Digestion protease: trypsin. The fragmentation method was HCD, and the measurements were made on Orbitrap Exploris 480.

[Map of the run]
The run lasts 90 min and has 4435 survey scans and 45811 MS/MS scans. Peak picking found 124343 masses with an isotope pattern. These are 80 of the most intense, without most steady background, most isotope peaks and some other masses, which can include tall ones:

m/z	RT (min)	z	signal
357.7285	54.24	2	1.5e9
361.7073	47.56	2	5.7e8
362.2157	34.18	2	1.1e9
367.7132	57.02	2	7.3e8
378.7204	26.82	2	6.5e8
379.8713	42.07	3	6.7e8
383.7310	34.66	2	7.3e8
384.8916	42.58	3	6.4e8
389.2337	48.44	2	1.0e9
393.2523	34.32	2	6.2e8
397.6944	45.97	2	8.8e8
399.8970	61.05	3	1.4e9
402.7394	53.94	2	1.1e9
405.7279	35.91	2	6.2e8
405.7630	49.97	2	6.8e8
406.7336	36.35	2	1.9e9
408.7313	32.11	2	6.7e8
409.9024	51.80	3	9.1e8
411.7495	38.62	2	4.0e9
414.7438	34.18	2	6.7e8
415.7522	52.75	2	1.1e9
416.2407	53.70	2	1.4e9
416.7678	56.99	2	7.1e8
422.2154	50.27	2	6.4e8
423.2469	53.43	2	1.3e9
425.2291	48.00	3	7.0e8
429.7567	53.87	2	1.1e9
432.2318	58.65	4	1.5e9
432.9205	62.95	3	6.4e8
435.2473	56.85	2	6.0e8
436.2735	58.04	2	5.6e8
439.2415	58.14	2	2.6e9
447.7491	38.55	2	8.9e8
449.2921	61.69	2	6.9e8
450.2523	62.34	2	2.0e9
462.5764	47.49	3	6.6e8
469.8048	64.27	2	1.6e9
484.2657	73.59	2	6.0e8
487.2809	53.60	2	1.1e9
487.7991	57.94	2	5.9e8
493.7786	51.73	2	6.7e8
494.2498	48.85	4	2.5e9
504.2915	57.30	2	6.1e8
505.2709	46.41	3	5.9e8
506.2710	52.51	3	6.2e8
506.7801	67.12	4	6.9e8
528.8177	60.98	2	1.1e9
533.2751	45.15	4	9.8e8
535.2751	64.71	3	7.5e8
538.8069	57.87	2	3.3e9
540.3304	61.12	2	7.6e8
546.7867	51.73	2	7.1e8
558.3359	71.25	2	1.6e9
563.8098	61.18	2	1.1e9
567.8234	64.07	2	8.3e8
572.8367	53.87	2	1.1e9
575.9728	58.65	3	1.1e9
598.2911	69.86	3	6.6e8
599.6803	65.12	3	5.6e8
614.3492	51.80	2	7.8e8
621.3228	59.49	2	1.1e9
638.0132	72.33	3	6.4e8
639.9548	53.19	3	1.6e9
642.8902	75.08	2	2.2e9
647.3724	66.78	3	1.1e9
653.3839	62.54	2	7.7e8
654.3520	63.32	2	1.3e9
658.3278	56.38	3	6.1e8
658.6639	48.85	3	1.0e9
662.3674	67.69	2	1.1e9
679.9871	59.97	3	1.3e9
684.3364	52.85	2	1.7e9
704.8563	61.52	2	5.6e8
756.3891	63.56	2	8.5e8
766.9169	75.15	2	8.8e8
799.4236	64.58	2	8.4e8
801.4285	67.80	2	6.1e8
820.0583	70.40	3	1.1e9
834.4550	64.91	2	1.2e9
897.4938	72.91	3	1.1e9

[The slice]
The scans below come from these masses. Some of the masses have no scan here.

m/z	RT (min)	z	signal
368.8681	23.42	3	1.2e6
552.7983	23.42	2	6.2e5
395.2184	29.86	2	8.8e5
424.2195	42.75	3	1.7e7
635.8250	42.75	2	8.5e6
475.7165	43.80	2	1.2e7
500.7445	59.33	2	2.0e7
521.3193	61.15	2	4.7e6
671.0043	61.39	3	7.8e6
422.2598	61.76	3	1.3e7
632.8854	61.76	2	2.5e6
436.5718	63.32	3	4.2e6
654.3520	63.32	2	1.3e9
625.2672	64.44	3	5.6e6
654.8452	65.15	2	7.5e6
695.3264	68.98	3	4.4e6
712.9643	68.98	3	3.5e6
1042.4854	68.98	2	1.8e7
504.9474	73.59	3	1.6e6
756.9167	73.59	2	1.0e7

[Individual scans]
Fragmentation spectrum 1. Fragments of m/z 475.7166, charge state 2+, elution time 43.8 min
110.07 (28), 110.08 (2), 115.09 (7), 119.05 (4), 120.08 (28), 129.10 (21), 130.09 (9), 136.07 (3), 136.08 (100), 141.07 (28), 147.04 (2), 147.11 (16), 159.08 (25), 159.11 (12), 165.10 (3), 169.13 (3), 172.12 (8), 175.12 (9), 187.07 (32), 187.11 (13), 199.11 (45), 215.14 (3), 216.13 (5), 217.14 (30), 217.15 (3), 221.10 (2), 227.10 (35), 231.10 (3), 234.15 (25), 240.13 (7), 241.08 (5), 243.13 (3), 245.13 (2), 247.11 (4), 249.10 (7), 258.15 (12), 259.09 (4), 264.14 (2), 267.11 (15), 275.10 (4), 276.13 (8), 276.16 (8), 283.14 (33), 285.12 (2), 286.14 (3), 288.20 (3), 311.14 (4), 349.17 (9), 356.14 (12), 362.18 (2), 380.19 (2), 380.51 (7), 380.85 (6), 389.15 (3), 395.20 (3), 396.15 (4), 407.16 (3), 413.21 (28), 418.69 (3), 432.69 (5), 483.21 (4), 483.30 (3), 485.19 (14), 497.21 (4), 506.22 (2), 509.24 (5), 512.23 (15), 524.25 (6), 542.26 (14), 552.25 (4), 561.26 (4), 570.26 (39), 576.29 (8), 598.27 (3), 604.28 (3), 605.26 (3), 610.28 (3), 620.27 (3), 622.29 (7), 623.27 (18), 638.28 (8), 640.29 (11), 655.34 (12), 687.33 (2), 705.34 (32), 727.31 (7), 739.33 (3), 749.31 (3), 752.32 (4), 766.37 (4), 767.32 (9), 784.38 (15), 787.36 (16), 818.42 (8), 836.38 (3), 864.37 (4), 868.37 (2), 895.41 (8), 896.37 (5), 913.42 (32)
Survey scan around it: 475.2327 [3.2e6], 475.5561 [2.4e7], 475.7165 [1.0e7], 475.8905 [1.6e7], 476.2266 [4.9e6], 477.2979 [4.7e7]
Labelled peaks: y1 at 147.11, y2 at 234.15, y3 at 349.17, y4 at 512.23, y5 at 640.29, y6 at 787.36, b2 at 311.14, y1-H2O at 129.10, y1-NH3 at 130.09, y2-H2O at 216.13, y5-H2O at 622.29, y5-NH3 at 623.27, a2 at 283.14, int. QYD at 407.16, F immonium at 120.08, Y immonium at 136.08
Candidate sequences:
  YFQYDSK, near certain, 99%

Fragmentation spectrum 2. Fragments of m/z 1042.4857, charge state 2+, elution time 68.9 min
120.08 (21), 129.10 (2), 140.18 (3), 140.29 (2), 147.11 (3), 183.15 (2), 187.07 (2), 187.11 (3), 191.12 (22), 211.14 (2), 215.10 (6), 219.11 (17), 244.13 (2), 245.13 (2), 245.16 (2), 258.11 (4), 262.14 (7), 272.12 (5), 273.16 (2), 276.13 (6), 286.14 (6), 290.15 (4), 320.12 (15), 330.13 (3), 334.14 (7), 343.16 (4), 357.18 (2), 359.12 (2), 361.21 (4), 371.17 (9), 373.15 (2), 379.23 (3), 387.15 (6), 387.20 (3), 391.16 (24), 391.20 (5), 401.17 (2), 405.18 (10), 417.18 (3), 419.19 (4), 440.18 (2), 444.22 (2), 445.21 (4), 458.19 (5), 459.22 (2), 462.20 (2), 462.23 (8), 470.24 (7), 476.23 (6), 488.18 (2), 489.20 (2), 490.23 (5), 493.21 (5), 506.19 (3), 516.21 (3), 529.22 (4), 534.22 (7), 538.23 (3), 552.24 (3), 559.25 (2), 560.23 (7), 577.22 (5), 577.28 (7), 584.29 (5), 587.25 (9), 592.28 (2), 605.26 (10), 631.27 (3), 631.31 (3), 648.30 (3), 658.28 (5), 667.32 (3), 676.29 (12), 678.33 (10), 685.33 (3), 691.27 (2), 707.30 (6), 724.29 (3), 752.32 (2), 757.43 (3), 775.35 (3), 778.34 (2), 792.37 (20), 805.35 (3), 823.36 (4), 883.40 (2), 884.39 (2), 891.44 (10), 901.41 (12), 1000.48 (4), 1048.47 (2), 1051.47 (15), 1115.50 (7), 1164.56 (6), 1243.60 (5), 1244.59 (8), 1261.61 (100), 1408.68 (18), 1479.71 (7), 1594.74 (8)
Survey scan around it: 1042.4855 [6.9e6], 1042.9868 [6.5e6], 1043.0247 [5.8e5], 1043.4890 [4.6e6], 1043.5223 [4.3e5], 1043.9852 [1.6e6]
Labelled peaks: y1 at 147.11, y2 at 262.14, y3 at 361.21, y4 at 476.23, y5 at 577.28, y6 at 678.33, y7 at 792.37, y8 at 891.44, y9 at 1051.47, y10 at 1164.56, y11 at 1261.61, y11^2 at 631.31, y12 at 1408.68, y13 at 1479.71, y14 at 1594.74, b2 at 219.11, b3 at 276.13, b4 at 391.16, b5 at 490.23, b6 at 605.26, b7 at 676.29, b8 at 823.36, y1-H2O at 129.10, y2-H2O at 244.13, y7-NH3 at 775.35, y11-H2O at 1243.60, y11-NH3 at 1244.59, b4-H2O at 373.15, b6-H2O at 587.25, b7-H2O at 658.28, b8-H2O at 805.35, a2 at 191.12, a5 at 462.23, a7 at 648.30, int. PL-CO at 183.15, int. DA at 187.07, int. DV-CO at 187.11, int. PL at 211.14, int. DV at 215.10, int. FP at 245.13, int. GDV at 272.12, int. VDA at 286.14, int. FGD at 320.12, int. DVD at 330.13, int. DAF at 334.14, int. PLC[+57.0215] at 371.17, int. GDVD at 387.15, int. DVDA at 401.17, int. FGDV at 419.19, int. PLC[+57.0215]V at 470.24, int. PLC[+57.0215]VN at 584.29, int. PLC[+57.0215]VNT at 685.33, F immonium at 120.08
Candidate sequences:
  AFGDVDAFPLC[+57.0215]VNTTDVDK, near certain, 99%

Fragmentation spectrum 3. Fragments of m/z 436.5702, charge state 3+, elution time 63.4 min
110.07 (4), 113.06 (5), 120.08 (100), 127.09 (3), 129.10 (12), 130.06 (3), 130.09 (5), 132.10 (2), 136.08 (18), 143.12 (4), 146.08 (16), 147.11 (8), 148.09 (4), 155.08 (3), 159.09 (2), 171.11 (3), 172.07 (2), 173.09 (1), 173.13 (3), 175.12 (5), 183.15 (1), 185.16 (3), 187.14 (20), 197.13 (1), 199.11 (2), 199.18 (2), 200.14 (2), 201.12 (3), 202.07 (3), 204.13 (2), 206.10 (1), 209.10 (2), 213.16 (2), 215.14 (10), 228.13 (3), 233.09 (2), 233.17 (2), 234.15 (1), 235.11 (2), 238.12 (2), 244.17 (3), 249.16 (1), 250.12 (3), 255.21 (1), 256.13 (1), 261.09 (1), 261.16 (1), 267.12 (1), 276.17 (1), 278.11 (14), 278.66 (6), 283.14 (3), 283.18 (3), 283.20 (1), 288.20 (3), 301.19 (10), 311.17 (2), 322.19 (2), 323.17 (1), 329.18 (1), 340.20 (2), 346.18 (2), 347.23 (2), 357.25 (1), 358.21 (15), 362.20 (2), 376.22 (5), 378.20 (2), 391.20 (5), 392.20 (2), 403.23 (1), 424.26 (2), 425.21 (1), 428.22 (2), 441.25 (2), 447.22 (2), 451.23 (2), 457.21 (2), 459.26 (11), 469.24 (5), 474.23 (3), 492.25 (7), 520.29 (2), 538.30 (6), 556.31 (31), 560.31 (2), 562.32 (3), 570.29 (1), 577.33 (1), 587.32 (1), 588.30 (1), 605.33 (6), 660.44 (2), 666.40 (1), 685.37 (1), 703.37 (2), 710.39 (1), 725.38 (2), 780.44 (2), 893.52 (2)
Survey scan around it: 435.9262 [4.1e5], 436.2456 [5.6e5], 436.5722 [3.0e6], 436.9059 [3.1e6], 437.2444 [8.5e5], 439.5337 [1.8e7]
Labelled peaks: y1 at 147.11, y2 at 204.13, y3 at 301.19, y4 at 358.21, y5 at 459.26, y6 at 556.31, y6^2 at 278.66, y7 at 703.37, b2 at 215.14, b3 at 378.20, b4 at 492.25, b5 at 605.33, y1-H2O at 129.10, y1-NH3 at 130.09, y3-H2O at 283.18, y4-H2O at 340.20, y5-H2O at 441.25, y6-H2O at 538.30, y7-H2O at 685.37, b2-H2O at 197.13, b4-H2O at 474.23, b5-H2O at 587.32, b5-NH3 at 588.30, a2 at 187.14, a5 at 577.33, int. GP-CO at 127.09, int. GP at 155.08, int. PT-CO at 171.11, int. PT at 199.11, int. NL-CO at 200.14, int. NL at 228.13, int. LF-CO at 233.17, int. PTG-H2O at 238.12, int. YN-CO at 250.12, int. PTG at 256.13, int. LF at 261.16, int. YN at 278.11, int. FPT at 346.18, int. IYN at 391.20, F immonium at 120.08, Y immonium at 136.08
Candidate sequences:
  TIYNLFPTGPGK, near certain, 99%

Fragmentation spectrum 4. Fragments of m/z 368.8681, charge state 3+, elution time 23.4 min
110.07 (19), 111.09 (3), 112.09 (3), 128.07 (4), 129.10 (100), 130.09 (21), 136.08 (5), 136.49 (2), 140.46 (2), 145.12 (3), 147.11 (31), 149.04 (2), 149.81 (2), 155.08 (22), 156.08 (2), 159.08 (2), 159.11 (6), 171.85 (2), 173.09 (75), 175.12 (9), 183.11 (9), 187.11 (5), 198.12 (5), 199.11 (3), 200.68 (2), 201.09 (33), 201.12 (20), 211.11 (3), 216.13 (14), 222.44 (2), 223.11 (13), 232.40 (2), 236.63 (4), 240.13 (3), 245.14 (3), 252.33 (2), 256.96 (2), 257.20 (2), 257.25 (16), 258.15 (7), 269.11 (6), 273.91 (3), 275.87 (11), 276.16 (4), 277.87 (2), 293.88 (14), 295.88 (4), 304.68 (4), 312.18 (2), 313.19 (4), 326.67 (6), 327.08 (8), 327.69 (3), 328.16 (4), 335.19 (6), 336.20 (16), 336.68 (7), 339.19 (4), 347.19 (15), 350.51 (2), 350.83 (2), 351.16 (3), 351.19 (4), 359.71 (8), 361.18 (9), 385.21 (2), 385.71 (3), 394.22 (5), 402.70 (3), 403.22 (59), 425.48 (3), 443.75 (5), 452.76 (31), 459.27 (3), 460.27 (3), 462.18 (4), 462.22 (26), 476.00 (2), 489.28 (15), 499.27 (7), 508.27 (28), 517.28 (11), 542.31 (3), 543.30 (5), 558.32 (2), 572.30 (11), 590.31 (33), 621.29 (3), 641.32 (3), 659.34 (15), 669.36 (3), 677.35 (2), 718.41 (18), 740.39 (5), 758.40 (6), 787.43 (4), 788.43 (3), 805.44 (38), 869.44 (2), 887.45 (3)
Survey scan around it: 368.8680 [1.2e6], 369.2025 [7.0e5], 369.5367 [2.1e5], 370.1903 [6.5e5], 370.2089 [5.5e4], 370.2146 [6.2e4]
Labelled peaks: y1 at 147.11, y2 at 276.16, y3 at 347.19, y4 at 462.22, y5 at 590.31, y6 at 718.41, y6^2 at 359.71, y7 at 805.44, y7^2 at 403.22, y8^2 at 452.76, y9^2 at 517.28, b2 at 201.09, b5^2 at 258.15, b7 at 758.40, y1-H2O at 129.10, y1-NH3 at 130.09, y5-H2O at 572.30, y6-NH3^2 at 351.19, y7-H2O at 787.43, y7-H2O^2 at 394.22, y8-H2O^2 at 443.75, y9-H2O^2 at 508.27, b7-H2O at 740.39, a2 at 173.09, int. VS-CO at 159.11, int. VS at 187.11, int. SK-H2O at 198.12, int. SK at 216.13, int. KK at 257.20
Candidate sequences:
  AEVSKKDAEK, near certain, 99%

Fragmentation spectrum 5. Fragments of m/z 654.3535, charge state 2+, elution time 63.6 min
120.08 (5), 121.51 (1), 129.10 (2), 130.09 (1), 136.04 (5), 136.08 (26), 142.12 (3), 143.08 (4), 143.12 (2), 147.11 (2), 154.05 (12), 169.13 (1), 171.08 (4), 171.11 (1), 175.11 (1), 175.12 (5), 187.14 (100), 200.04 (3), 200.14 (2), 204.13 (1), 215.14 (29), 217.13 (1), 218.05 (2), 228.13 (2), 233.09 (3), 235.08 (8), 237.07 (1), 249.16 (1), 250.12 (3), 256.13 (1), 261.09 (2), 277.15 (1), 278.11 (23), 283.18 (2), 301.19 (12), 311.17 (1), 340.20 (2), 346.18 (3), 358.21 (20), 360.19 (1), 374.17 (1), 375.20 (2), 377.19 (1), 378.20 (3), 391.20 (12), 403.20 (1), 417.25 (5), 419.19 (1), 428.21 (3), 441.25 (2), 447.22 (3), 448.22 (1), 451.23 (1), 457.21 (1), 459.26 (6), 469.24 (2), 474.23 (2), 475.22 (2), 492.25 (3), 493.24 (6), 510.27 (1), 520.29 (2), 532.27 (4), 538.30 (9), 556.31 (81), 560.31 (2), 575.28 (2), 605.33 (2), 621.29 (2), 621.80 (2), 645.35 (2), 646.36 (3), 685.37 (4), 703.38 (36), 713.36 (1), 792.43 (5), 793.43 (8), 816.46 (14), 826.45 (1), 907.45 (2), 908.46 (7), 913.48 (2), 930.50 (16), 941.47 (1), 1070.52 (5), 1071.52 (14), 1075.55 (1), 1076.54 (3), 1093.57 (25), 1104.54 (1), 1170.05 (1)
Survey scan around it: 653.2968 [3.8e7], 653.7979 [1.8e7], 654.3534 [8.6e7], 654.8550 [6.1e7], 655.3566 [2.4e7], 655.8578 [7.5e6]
The same neutral mass as scan 3, at another charge and at about the same time. The peaks in common include that scan's b5, y1, y2, y3, y4, y5, y6 and y7.
Labelled peaks: y1 at 147.11, y2 at 204.13, y3 at 301.19, y4 at 358.21, y5 at 459.26, y6 at 556.31, y7 at 703.38, y8 at 816.46, y9 at 930.50, y10 at 1093.57, b2 at 215.14, b3 at 378.20, b4 at 492.25, b5 at 605.33, y1-H2O at 129.10, y1-NH3 at 130.09, y3-H2O at 283.18, y4-H2O at 340.20, y5-H2O at 441.25, y6-H2O at 538.30, y7-H2O at 685.37, y9-NH3 at 913.48, y10-H2O at 1075.55, y10-NH3 at 1076.54, b3-H2O at 360.19, b4-H2O at 474.23, b4-NH3 at 475.22, a2 at 187.14, precursor-H2O^2 at 645.35, int. NL-CO at 200.14, int. NL at 228.13, int. IY-CO at 249.16, int. YN-CO at 250.12, int. PTG at 256.13, int. IY at 277.15, int. YN at 278.11, int. FPT at 346.18, int. NLF at 375.20, int. IYN at 391.20, int. FPTG at 403.20, F immonium at 120.08, Y immonium at 136.08
Candidate sequences:
  TIYNLFPTGPGK, near certain, 99%
Probably co-isolated: SM[+15.9949]YDFLDIER, 2+, precursor 652.80. Ions: y1 at 175.12, b2 at 235.08, y3 at 417.25, y4 at 532.27, y6 at 792.43, y7 at 907.45, y8 at 1070.52

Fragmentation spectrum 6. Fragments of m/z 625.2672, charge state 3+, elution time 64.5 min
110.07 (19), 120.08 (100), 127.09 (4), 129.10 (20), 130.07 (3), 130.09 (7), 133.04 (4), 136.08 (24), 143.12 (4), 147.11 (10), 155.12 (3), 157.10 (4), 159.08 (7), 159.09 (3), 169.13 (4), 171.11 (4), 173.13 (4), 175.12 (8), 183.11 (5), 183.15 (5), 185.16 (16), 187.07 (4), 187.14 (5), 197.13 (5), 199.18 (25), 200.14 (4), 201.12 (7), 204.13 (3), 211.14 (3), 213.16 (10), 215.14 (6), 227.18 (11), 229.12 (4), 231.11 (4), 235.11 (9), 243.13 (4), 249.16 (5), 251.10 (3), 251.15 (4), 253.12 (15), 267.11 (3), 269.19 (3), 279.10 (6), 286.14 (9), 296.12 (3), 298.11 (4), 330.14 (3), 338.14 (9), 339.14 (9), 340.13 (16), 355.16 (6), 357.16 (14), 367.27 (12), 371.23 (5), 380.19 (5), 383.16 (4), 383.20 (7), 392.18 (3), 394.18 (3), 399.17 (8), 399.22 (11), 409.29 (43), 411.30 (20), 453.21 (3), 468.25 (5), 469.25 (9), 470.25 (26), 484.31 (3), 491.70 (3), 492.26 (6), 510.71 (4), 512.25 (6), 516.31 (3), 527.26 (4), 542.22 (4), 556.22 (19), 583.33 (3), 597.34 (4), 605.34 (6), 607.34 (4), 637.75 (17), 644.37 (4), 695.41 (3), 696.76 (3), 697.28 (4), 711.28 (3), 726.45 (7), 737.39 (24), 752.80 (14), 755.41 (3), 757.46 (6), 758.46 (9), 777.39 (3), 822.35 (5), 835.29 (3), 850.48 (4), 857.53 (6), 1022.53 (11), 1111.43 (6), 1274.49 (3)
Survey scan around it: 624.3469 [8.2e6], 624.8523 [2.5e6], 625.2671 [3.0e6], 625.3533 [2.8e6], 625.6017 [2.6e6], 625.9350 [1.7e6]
Labelled peaks: y2 at 253.12, b2 at 229.12, b7 at 822.35, b8^2 at 491.70, b9 at 1111.43, b9^2 at 556.22, b10 at 1274.49, b10^2 at 637.75, b11^2 at 711.28, y2-H2O at 235.11, b12-H2O^2 at 752.80, a2 at 201.12, H immonium at 110.07, F immonium at 120.08, C(cam) immonium at 133.04, Y immonium at 136.08
Candidate sequences:
  IDDHFGHC[+57.0215]EYFTVFS, likely, 80%

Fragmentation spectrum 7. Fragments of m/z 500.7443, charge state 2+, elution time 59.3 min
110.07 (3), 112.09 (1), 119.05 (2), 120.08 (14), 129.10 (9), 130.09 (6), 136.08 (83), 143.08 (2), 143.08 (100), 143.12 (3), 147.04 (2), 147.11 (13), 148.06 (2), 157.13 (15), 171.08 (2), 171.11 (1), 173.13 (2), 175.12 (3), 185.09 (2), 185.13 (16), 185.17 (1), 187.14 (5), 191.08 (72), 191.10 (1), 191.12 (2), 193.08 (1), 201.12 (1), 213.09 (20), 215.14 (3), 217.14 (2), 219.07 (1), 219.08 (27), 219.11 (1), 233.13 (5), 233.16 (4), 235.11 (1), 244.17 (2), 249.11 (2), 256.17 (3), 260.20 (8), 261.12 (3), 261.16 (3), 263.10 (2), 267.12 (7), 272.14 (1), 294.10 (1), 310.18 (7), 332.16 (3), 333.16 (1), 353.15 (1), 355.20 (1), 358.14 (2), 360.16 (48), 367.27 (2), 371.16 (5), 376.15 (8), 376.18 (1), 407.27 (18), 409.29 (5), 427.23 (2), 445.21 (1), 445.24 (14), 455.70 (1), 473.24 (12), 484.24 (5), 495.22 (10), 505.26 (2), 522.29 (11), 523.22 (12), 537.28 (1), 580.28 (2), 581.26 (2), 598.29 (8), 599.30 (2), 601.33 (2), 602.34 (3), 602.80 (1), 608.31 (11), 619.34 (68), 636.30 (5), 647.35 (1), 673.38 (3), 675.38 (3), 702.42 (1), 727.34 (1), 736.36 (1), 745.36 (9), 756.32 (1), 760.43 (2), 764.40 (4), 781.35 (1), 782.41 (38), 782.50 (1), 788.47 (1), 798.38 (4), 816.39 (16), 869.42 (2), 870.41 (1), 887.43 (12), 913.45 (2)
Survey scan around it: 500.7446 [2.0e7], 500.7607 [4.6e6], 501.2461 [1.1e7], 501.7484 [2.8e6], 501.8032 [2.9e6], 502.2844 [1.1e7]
Labelled peaks: y1 at 147.11, y2 at 260.20, y3 at 407.27, y4 at 522.29, y5 at 619.34, y5^2 at 310.18, y6 at 782.41, y7 at 913.45, b2 at 219.08, y1-H2O at 129.10, y1-NH3 at 130.09, y4-NH3 at 505.26, y5-H2O at 601.33, y6-H2O at 764.40, a2 at 191.08, int. PD-CO at 185.09, int. PD at 213.09, int. YP-CO at 233.13, int. FI-CO at 233.16, int. DF-CO at 235.11, int. YP at 261.12, int. FI at 261.16, int. DF at 263.10, int. PDF at 360.16, int. YPD at 376.15, int. DFI at 376.18, int. PDFI at 473.24, int. YPDF at 523.22, F immonium at 120.08, Y immonium at 136.08
Candidate sequences:
  SMYPDFIK, near certain, 99%

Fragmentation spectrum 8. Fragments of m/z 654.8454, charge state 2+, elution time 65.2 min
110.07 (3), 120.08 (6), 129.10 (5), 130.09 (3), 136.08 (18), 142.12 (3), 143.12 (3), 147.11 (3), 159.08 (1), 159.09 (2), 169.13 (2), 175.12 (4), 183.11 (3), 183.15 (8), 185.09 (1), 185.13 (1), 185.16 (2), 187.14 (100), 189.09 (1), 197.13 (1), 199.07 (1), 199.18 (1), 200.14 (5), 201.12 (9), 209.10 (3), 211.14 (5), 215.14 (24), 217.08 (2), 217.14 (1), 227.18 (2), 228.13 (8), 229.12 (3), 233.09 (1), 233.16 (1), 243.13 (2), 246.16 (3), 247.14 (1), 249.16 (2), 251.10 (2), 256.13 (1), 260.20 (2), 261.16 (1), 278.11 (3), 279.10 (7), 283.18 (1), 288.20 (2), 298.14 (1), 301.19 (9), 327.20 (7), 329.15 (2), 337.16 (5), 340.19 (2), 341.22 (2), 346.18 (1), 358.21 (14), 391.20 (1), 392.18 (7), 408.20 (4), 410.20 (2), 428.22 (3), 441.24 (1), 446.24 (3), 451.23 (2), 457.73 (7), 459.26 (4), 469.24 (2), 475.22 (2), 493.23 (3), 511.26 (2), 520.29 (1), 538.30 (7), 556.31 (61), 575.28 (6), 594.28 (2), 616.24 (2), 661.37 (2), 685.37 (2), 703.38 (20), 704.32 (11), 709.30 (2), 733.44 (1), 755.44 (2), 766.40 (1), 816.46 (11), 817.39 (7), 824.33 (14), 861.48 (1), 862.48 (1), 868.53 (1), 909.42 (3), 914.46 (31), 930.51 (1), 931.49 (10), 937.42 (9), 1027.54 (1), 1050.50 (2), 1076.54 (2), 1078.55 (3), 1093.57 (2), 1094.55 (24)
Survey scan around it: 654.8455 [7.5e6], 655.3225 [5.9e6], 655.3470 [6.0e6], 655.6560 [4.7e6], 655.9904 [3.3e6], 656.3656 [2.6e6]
Against scan 5, this peptide measures about 0.98 Da heavier. The peaks in common include scan 5's b2, y1, y3, y4, y5, y6, y7 and y8. Shifted by that mass: that scan's b4 to 493.23, y9 to 931.49, y10 to 1094.55.
Labelled peaks: y1 at 147.11, y3 at 301.19, y4 at 358.21, y5 at 459.26, y6 at 556.31, y7 at 703.38, y8 at 816.46, y9 at 931.49, y10 at 1094.55, b2 at 215.14, b4 at 493.23, y1-H2O at 129.10, y1-NH3 at 130.09, y3-H2O at 283.18, y5-H2O at 441.24, y6-H2O at 538.30, y7-H2O at 685.37, y9-NH3 at 914.46, y9-NH3^2 at 457.73, y10-H2O at 1076.54, b2-H2O at 197.13, b4-H2O at 475.22, a2 at 187.14, int. TG at 159.08, int. N[+0.9840]L-CO at 201.12, int. N[+0.9840]L at 229.12, int. LF-CO at 233.16, int. YN[+0.9840]-CO at 251.10, int. PTG at 256.13, int. LF at 261.16, int. YN[+0.9840] at 279.10, int. FPT at 346.18, int. IYN[+0.9840] at 392.18, int. PTGPG at 410.20, F immonium at 120.08, Y immonium at 136.08
Candidate sequences:
  TIYN[+0.9840]LFPTGPGK, near certain, 99%

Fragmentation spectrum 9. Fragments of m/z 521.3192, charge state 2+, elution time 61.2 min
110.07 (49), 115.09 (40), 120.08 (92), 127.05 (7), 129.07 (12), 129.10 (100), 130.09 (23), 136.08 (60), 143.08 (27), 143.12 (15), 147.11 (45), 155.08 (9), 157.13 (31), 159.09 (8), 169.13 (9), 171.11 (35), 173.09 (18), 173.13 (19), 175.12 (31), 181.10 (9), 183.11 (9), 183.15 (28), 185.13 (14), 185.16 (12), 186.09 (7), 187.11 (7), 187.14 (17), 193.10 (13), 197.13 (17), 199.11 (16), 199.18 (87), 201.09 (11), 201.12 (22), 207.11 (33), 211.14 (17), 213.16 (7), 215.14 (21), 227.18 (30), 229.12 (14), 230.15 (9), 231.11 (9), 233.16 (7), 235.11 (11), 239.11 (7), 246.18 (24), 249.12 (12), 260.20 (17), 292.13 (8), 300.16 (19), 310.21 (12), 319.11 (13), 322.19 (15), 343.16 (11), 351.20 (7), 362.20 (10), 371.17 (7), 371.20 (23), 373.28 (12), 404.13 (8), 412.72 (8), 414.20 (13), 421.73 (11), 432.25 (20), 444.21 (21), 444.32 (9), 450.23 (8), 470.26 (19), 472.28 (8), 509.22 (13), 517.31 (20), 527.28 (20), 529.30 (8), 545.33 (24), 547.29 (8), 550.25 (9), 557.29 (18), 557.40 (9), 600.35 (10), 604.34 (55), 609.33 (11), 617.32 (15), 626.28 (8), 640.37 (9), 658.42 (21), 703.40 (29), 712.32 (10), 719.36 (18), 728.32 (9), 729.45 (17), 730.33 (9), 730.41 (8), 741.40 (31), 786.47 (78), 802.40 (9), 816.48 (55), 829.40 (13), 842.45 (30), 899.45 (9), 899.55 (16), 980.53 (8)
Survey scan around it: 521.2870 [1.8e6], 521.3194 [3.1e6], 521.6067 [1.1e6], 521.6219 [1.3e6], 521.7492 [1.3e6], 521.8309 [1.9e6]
Labelled peaks: y1 at 147.11, y2 at 260.20, y3 at 373.28, y4 at 444.32, y5 at 557.40, y7 at 729.45, y8 at 786.47, y9 at 899.55, b2 at 143.08, y1-H2O at 129.10, y1-NH3 at 130.09, a2 at 115.09
Candidate sequences:
  AALGGDIALLK, very likely, 90%

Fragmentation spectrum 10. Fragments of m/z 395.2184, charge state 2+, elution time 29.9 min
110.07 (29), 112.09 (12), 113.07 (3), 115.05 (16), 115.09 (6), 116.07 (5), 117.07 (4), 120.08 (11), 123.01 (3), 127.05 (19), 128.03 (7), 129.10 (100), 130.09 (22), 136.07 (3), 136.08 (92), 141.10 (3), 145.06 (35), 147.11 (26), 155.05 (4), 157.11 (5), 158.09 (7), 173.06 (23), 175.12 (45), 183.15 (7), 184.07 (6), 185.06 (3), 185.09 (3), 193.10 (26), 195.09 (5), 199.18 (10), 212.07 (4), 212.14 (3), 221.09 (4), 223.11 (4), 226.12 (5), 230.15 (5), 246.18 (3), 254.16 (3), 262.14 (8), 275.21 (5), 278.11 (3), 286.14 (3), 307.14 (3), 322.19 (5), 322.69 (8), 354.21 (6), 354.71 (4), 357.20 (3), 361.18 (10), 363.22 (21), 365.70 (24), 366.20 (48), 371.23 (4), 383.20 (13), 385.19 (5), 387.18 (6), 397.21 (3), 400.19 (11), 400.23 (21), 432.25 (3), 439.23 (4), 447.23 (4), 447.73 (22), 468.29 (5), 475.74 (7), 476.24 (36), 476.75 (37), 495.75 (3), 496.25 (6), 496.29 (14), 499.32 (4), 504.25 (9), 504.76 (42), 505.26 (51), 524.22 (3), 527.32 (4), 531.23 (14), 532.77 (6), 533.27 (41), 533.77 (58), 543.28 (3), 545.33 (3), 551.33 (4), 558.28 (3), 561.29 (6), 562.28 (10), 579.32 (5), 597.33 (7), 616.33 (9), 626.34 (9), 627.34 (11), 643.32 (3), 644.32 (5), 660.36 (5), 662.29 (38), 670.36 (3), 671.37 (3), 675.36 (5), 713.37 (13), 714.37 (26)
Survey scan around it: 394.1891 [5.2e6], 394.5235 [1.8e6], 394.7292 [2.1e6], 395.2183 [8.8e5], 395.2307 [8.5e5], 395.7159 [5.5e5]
Labelled peaks: none
Candidate sequences: unknown

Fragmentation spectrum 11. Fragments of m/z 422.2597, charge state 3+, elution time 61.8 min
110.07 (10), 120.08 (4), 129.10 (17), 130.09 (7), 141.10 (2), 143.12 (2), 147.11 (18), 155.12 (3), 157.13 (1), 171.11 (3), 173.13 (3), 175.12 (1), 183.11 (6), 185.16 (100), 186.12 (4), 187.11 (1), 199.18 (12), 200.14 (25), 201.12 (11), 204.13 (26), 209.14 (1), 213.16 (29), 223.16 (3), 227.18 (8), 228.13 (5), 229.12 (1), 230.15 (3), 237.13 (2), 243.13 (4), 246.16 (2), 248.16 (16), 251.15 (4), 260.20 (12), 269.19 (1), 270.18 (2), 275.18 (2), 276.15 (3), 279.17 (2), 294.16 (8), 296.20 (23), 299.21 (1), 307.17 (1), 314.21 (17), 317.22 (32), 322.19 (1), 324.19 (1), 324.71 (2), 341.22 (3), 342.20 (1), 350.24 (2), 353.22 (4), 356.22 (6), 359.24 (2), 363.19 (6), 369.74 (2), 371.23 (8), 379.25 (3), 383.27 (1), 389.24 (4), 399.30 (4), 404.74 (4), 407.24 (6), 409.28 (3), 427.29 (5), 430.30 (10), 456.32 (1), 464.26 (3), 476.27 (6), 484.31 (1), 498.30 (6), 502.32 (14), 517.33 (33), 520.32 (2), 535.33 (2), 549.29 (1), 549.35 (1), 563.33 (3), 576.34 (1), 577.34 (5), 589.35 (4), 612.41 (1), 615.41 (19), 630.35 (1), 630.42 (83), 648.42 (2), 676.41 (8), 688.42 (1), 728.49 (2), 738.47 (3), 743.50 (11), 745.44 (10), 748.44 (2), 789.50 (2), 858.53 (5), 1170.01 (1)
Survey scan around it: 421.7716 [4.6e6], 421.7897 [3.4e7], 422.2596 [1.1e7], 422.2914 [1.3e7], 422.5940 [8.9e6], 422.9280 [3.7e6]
Labelled peaks: y1 at 147.11, y2 at 248.16, y3 at 363.19, y4 at 476.27, y5 at 589.35, y6 at 688.42, y7 at 745.44, y8 at 858.53, y9^2 at 498.30, y11^2 at 576.34, b2 at 171.11, b3 at 270.18, b4 at 407.24, b5 at 520.32, b6 at 577.34, b7 at 676.41, b8 at 789.50, y1-H2O at 129.10, y1-NH3 at 130.09, y2-H2O at 230.15, a2 at 143.12, a4 at 379.25, a6 at 549.35, a7 at 648.42, H immonium at 110.07
Candidate sequences:
  LGVHLGVLLDTK, near certain, 99%

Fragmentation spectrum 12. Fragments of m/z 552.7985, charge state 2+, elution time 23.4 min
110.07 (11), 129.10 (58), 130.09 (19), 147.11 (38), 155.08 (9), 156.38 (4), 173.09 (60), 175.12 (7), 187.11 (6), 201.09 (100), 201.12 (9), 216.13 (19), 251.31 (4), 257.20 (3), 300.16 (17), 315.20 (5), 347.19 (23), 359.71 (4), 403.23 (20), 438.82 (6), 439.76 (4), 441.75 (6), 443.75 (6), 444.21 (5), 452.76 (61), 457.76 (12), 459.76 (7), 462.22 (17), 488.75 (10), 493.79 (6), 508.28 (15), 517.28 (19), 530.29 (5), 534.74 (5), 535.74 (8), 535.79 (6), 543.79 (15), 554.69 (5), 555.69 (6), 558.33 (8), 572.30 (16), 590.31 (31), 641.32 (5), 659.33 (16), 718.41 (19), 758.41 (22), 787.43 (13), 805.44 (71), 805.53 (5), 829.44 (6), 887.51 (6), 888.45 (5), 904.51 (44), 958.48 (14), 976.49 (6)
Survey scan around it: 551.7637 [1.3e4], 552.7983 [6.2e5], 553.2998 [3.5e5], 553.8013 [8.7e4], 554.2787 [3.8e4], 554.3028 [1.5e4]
Same neutral mass as scan 4, at another charge and at about the same time. The peaks in common include scan 4's y4, y5, y6, y6^2, y7, y7^2, y8^2 and y9^2.
Labelled peaks: y1 at 147.11, y3 at 347.19, y4 at 462.22, y5 at 590.31, y6 at 718.41, y6^2 at 359.71, y7 at 805.44, y7^2 at 403.23, y8 at 904.51, y8^2 at 452.76, y9^2 at 517.28, b2 at 201.09, b3 at 300.16, b7 at 758.41, b8 at 829.44, b9 at 958.48, y1-H2O at 129.10, y1-NH3 at 130.09, y4-H2O at 444.21, y5-H2O at 572.30, y7-H2O at 787.43, y8-H2O^2 at 443.75, y9-H2O^2 at 508.28, a2 at 173.09, precursor-H2O^2 at 543.79, int. VS at 187.11, int. SK at 216.13, int. KK at 257.20, int. VSK at 315.20
Candidate sequences:
  AEVSKKDAEK, near certain, 99%

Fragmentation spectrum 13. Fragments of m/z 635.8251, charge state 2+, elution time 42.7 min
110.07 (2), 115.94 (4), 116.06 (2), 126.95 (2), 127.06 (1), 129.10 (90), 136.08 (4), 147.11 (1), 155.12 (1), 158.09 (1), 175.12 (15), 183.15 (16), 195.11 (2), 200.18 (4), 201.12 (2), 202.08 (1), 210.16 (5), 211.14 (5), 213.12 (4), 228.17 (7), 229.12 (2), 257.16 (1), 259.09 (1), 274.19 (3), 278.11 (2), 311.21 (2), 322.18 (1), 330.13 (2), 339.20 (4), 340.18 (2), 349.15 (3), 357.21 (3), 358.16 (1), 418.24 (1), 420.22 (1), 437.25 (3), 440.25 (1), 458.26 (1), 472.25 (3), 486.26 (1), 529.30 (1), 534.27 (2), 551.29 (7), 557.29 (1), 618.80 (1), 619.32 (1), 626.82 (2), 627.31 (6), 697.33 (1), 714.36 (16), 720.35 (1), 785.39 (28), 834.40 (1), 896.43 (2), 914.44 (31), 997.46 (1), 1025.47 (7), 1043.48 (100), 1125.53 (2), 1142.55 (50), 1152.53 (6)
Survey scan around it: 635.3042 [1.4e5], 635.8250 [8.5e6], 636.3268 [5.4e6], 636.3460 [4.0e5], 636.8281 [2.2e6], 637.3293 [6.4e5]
Labelled peaks: y1 at 175.12, y2 at 274.19, y3 at 437.25, y4 at 551.29, y5 at 714.36, y6 at 785.39, y7 at 914.44, y8 at 1043.48, y9 at 1142.55, b2 at 228.17, b3 at 357.21, b4 at 486.26, b5 at 557.29, b6 at 720.35, b7 at 834.40, b8 at 997.46, y1-NH3 at 158.09, y2-NH3 at 257.16, y3-NH3 at 420.22, y4-NH3 at 534.27, y5-NH3 at 697.33, y7-H2O at 896.43, y8-H2O at 1025.47, y9-NH3 at 1125.53, b2-H2O at 210.16, b2-NH3 at 211.14, b3-H2O at 339.20, b3-NH3 at 340.18, a2 at 200.18, a4 at 458.26, a5 at 529.30, precursor-H2O^2 at 626.82, precursor-NH3^2 at 627.31, int. VE-CO at 201.12, int. VE at 229.12, int. EE at 259.09, int. YN at 278.11, int. EEA at 330.13, int. AYN at 349.15, int. VEE at 358.16, Y immonium at 136.08
Candidate sequences:
  KVEEAYNYVR, near certain, 99%

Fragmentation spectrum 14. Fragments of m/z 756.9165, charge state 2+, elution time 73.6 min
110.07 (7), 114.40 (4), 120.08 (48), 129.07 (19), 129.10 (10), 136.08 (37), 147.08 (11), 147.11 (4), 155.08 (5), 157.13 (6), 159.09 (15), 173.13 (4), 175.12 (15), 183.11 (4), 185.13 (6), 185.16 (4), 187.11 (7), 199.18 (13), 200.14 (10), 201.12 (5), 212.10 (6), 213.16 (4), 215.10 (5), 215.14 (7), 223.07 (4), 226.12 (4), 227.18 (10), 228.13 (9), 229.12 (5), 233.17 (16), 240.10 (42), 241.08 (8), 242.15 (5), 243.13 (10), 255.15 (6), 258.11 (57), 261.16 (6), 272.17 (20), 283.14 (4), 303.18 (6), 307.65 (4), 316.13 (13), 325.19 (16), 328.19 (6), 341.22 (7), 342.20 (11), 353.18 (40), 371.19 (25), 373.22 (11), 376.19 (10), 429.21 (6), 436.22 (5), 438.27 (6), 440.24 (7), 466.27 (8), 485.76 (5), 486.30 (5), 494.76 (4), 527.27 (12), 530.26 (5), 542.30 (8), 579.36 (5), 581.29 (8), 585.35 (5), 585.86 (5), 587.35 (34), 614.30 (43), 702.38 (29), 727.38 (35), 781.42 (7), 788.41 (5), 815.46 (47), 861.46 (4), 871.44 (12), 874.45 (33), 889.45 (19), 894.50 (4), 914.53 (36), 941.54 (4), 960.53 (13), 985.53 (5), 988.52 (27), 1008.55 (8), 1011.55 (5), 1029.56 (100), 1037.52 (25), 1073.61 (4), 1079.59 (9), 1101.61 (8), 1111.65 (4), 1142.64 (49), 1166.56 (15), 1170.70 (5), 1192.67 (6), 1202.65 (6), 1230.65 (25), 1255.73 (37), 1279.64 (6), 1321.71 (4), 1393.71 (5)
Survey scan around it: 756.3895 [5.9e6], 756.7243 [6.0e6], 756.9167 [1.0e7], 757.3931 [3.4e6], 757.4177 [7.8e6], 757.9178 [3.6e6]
Labelled peaks: y1 at 175.12, y2 at 272.17, y3 at 373.22, y4 at 486.30, y5 at 587.35, y6 at 702.38, y7 at 815.46, y8 at 914.53, y9 at 1029.56, y10 at 1142.64, y11 at 1255.73, b2 at 258.11, b3 at 371.19, y2-NH3 at 255.15, y9-H2O at 1011.55, b2-H2O at 240.10, b2-NH3 at 241.08, b3-H2O at 353.18, b4-H2O at 466.27, b5-H2O at 581.29, int. VL-CO at 185.16, int. DV-CO at 187.11, int. LI-CO at 199.18, int. ID-CO at 201.12, int. VL at 213.16, int. DV at 215.10, int. TL at 215.14, int. LI at 227.18, int. ID at 229.12, int. QL at 242.15, int. IDV at 328.19, int. LID at 342.20
Candidate sequences:
  EQLIDVLDTLTPR, near certain, 99%
Probably co-isolated: ANFREGLTVLEYFISSHGAR, 3+, precursor 756.39. Ions: y3 at 303.18, y4 at 440.24, y5 at 527.27, y6 at 614.30, y7 at 727.38, b7 at 788.41, y8 at 874.45, b8 at 889.45, b9 at 988.52, y9 at 1037.52, b10 at 1101.61, y10 at 1166.56, b11 at 1230.65, y11 at 1279.64, b12 at 1393.71

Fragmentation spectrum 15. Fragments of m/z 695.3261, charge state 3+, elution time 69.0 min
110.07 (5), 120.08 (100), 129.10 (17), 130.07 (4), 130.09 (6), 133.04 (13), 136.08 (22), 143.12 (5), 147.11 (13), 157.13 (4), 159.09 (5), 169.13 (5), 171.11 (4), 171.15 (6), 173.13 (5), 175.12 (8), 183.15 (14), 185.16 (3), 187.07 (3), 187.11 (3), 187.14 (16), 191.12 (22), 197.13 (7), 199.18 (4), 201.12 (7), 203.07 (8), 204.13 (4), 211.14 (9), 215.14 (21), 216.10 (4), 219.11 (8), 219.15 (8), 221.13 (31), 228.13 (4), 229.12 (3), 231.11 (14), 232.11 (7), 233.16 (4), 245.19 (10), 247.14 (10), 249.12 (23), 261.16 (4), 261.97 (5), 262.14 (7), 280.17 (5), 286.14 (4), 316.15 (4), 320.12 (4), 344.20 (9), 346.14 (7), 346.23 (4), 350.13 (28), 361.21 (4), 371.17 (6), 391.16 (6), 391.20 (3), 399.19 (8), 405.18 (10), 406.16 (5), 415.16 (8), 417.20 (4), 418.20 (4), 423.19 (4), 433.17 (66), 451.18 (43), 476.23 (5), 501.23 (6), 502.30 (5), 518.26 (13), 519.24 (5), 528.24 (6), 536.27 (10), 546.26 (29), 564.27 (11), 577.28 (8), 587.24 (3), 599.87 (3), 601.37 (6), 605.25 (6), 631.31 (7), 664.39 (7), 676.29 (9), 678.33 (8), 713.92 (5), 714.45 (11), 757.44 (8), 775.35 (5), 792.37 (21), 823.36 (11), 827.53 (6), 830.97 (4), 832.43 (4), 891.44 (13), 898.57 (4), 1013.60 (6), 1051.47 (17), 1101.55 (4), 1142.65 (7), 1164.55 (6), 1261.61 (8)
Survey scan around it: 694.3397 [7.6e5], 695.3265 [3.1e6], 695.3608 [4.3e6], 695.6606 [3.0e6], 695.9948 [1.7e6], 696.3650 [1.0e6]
The same neutral mass as scan 2, in a different charge state and at about the same time. Shared peaks include scan 2's y5, y6, y7, y8, y9, y10, y11 and y11^2.
Labelled peaks: y1 at 147.11, y2 at 262.14, y3 at 361.21, y4 at 476.23, y5 at 577.28, y6 at 678.33, y7 at 792.37, y8 at 891.44, y9 at 1051.47, y10 at 1164.55, y11 at 1261.61, y11^2 at 631.31, b2 at 219.11, b4 at 391.16, b6 at 605.25, b7 at 676.29, b8 at 823.36, y1-H2O at 129.10, y1-NH3 at 130.09, y7-NH3 at 775.35, b6-H2O at 587.24, a2 at 191.12, int. VDA at 286.14, int. TDV at 316.15, int. FGD at 320.12, int. PLC[+57.0215] at 371.17, int. TTDV at 417.20, F immonium at 120.08, C(cam) immonium at 133.04
Candidate sequences:
  AFGDVDAFPLC[+57.0215]VNTTDVDK, near certain, 99%
Probably co-isolated: TFEDAILVNALGK, 2+, precursor 695.88. Ions: y2 at 204.13, b2 at 249.12, y5 at 502.30, y6 at 601.37, y7 at 714.45, y8 at 827.53, y9 at 898.57, y10 at 1013.60, y11 at 1142.65

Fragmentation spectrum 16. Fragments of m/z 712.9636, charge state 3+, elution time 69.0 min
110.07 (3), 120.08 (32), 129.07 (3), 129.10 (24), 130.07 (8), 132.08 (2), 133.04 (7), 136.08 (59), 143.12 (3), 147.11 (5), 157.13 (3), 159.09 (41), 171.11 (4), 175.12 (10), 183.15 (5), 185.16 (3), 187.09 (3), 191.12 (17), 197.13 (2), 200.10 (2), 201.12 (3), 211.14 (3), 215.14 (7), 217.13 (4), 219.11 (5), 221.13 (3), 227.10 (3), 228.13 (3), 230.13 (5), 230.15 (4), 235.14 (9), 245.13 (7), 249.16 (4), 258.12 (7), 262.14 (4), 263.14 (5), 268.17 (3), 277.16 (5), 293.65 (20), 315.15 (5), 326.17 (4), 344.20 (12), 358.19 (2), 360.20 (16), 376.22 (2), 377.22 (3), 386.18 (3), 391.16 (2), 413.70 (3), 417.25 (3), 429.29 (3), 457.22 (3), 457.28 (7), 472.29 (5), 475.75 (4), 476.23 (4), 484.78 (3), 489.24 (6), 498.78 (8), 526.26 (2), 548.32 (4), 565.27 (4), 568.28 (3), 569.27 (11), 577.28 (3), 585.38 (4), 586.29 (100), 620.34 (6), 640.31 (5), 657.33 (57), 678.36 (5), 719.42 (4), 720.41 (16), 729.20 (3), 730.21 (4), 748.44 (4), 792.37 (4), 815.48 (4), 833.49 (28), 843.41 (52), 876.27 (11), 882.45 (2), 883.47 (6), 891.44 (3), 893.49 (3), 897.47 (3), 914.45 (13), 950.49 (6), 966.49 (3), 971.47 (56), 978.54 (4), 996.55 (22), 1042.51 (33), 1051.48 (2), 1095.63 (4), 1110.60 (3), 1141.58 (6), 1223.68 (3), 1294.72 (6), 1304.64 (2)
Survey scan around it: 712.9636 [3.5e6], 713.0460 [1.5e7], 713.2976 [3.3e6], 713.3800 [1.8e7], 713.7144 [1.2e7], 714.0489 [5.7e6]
Labelled peaks: y1 at 147.11, y2 at 262.14, y4 at 476.23, y5 at 577.28, y7 at 792.37, y8 at 891.44, y9 at 1051.48, b2 at 219.11, b4 at 391.16, b7 at 729.20, b8 at 876.27, y1-H2O at 129.10, b3-H2O at 258.12, a2 at 191.12, F immonium at 120.08, C(cam) immonium at 133.04
Candidate sequences:
  AFGDVDAFPLC[+57.0215]VNTTDVDK + an iron(III) ion in place of three protons (+52.911 Da) (site open), toss-up, 40%

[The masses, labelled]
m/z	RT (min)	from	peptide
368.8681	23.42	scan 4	AEVSKKDAEK
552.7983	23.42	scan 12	AEVSKKDAEK
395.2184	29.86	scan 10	unassigned
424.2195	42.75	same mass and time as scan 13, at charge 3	KVEEAYNYVR
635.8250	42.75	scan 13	KVEEAYNYVR
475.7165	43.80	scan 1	YFQYDSK
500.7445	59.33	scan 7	SMYPDFIK
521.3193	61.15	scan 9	AALGGDIALLK
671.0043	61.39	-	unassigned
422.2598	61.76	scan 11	LGVHLGVLLDTK
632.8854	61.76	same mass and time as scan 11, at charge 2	LGVHLGVLLDTK
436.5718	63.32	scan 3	TIYNLFPTGPGK
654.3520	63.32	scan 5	TIYNLFPTGPGK
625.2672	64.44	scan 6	IDDHFGHC[+57.0215]EYFTVFS (uncertain)
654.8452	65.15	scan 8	TIYN[+0.9840]LFPTGPGK
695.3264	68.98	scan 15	AFGDVDAFPLC[+57.0215]VNTTDVDK
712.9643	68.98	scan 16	AFGDVDAFPLC[+57.0215]VNTTDVDK + an iron(III) ion in place of three protons (+52.911 Da) (site open) (only a guess)
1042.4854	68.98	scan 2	AFGDVDAFPLC[+57.0215]VNTTDVDK
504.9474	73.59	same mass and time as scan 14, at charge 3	EQLIDVLDTLTPR
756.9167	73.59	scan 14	EQLIDVLDTLTPR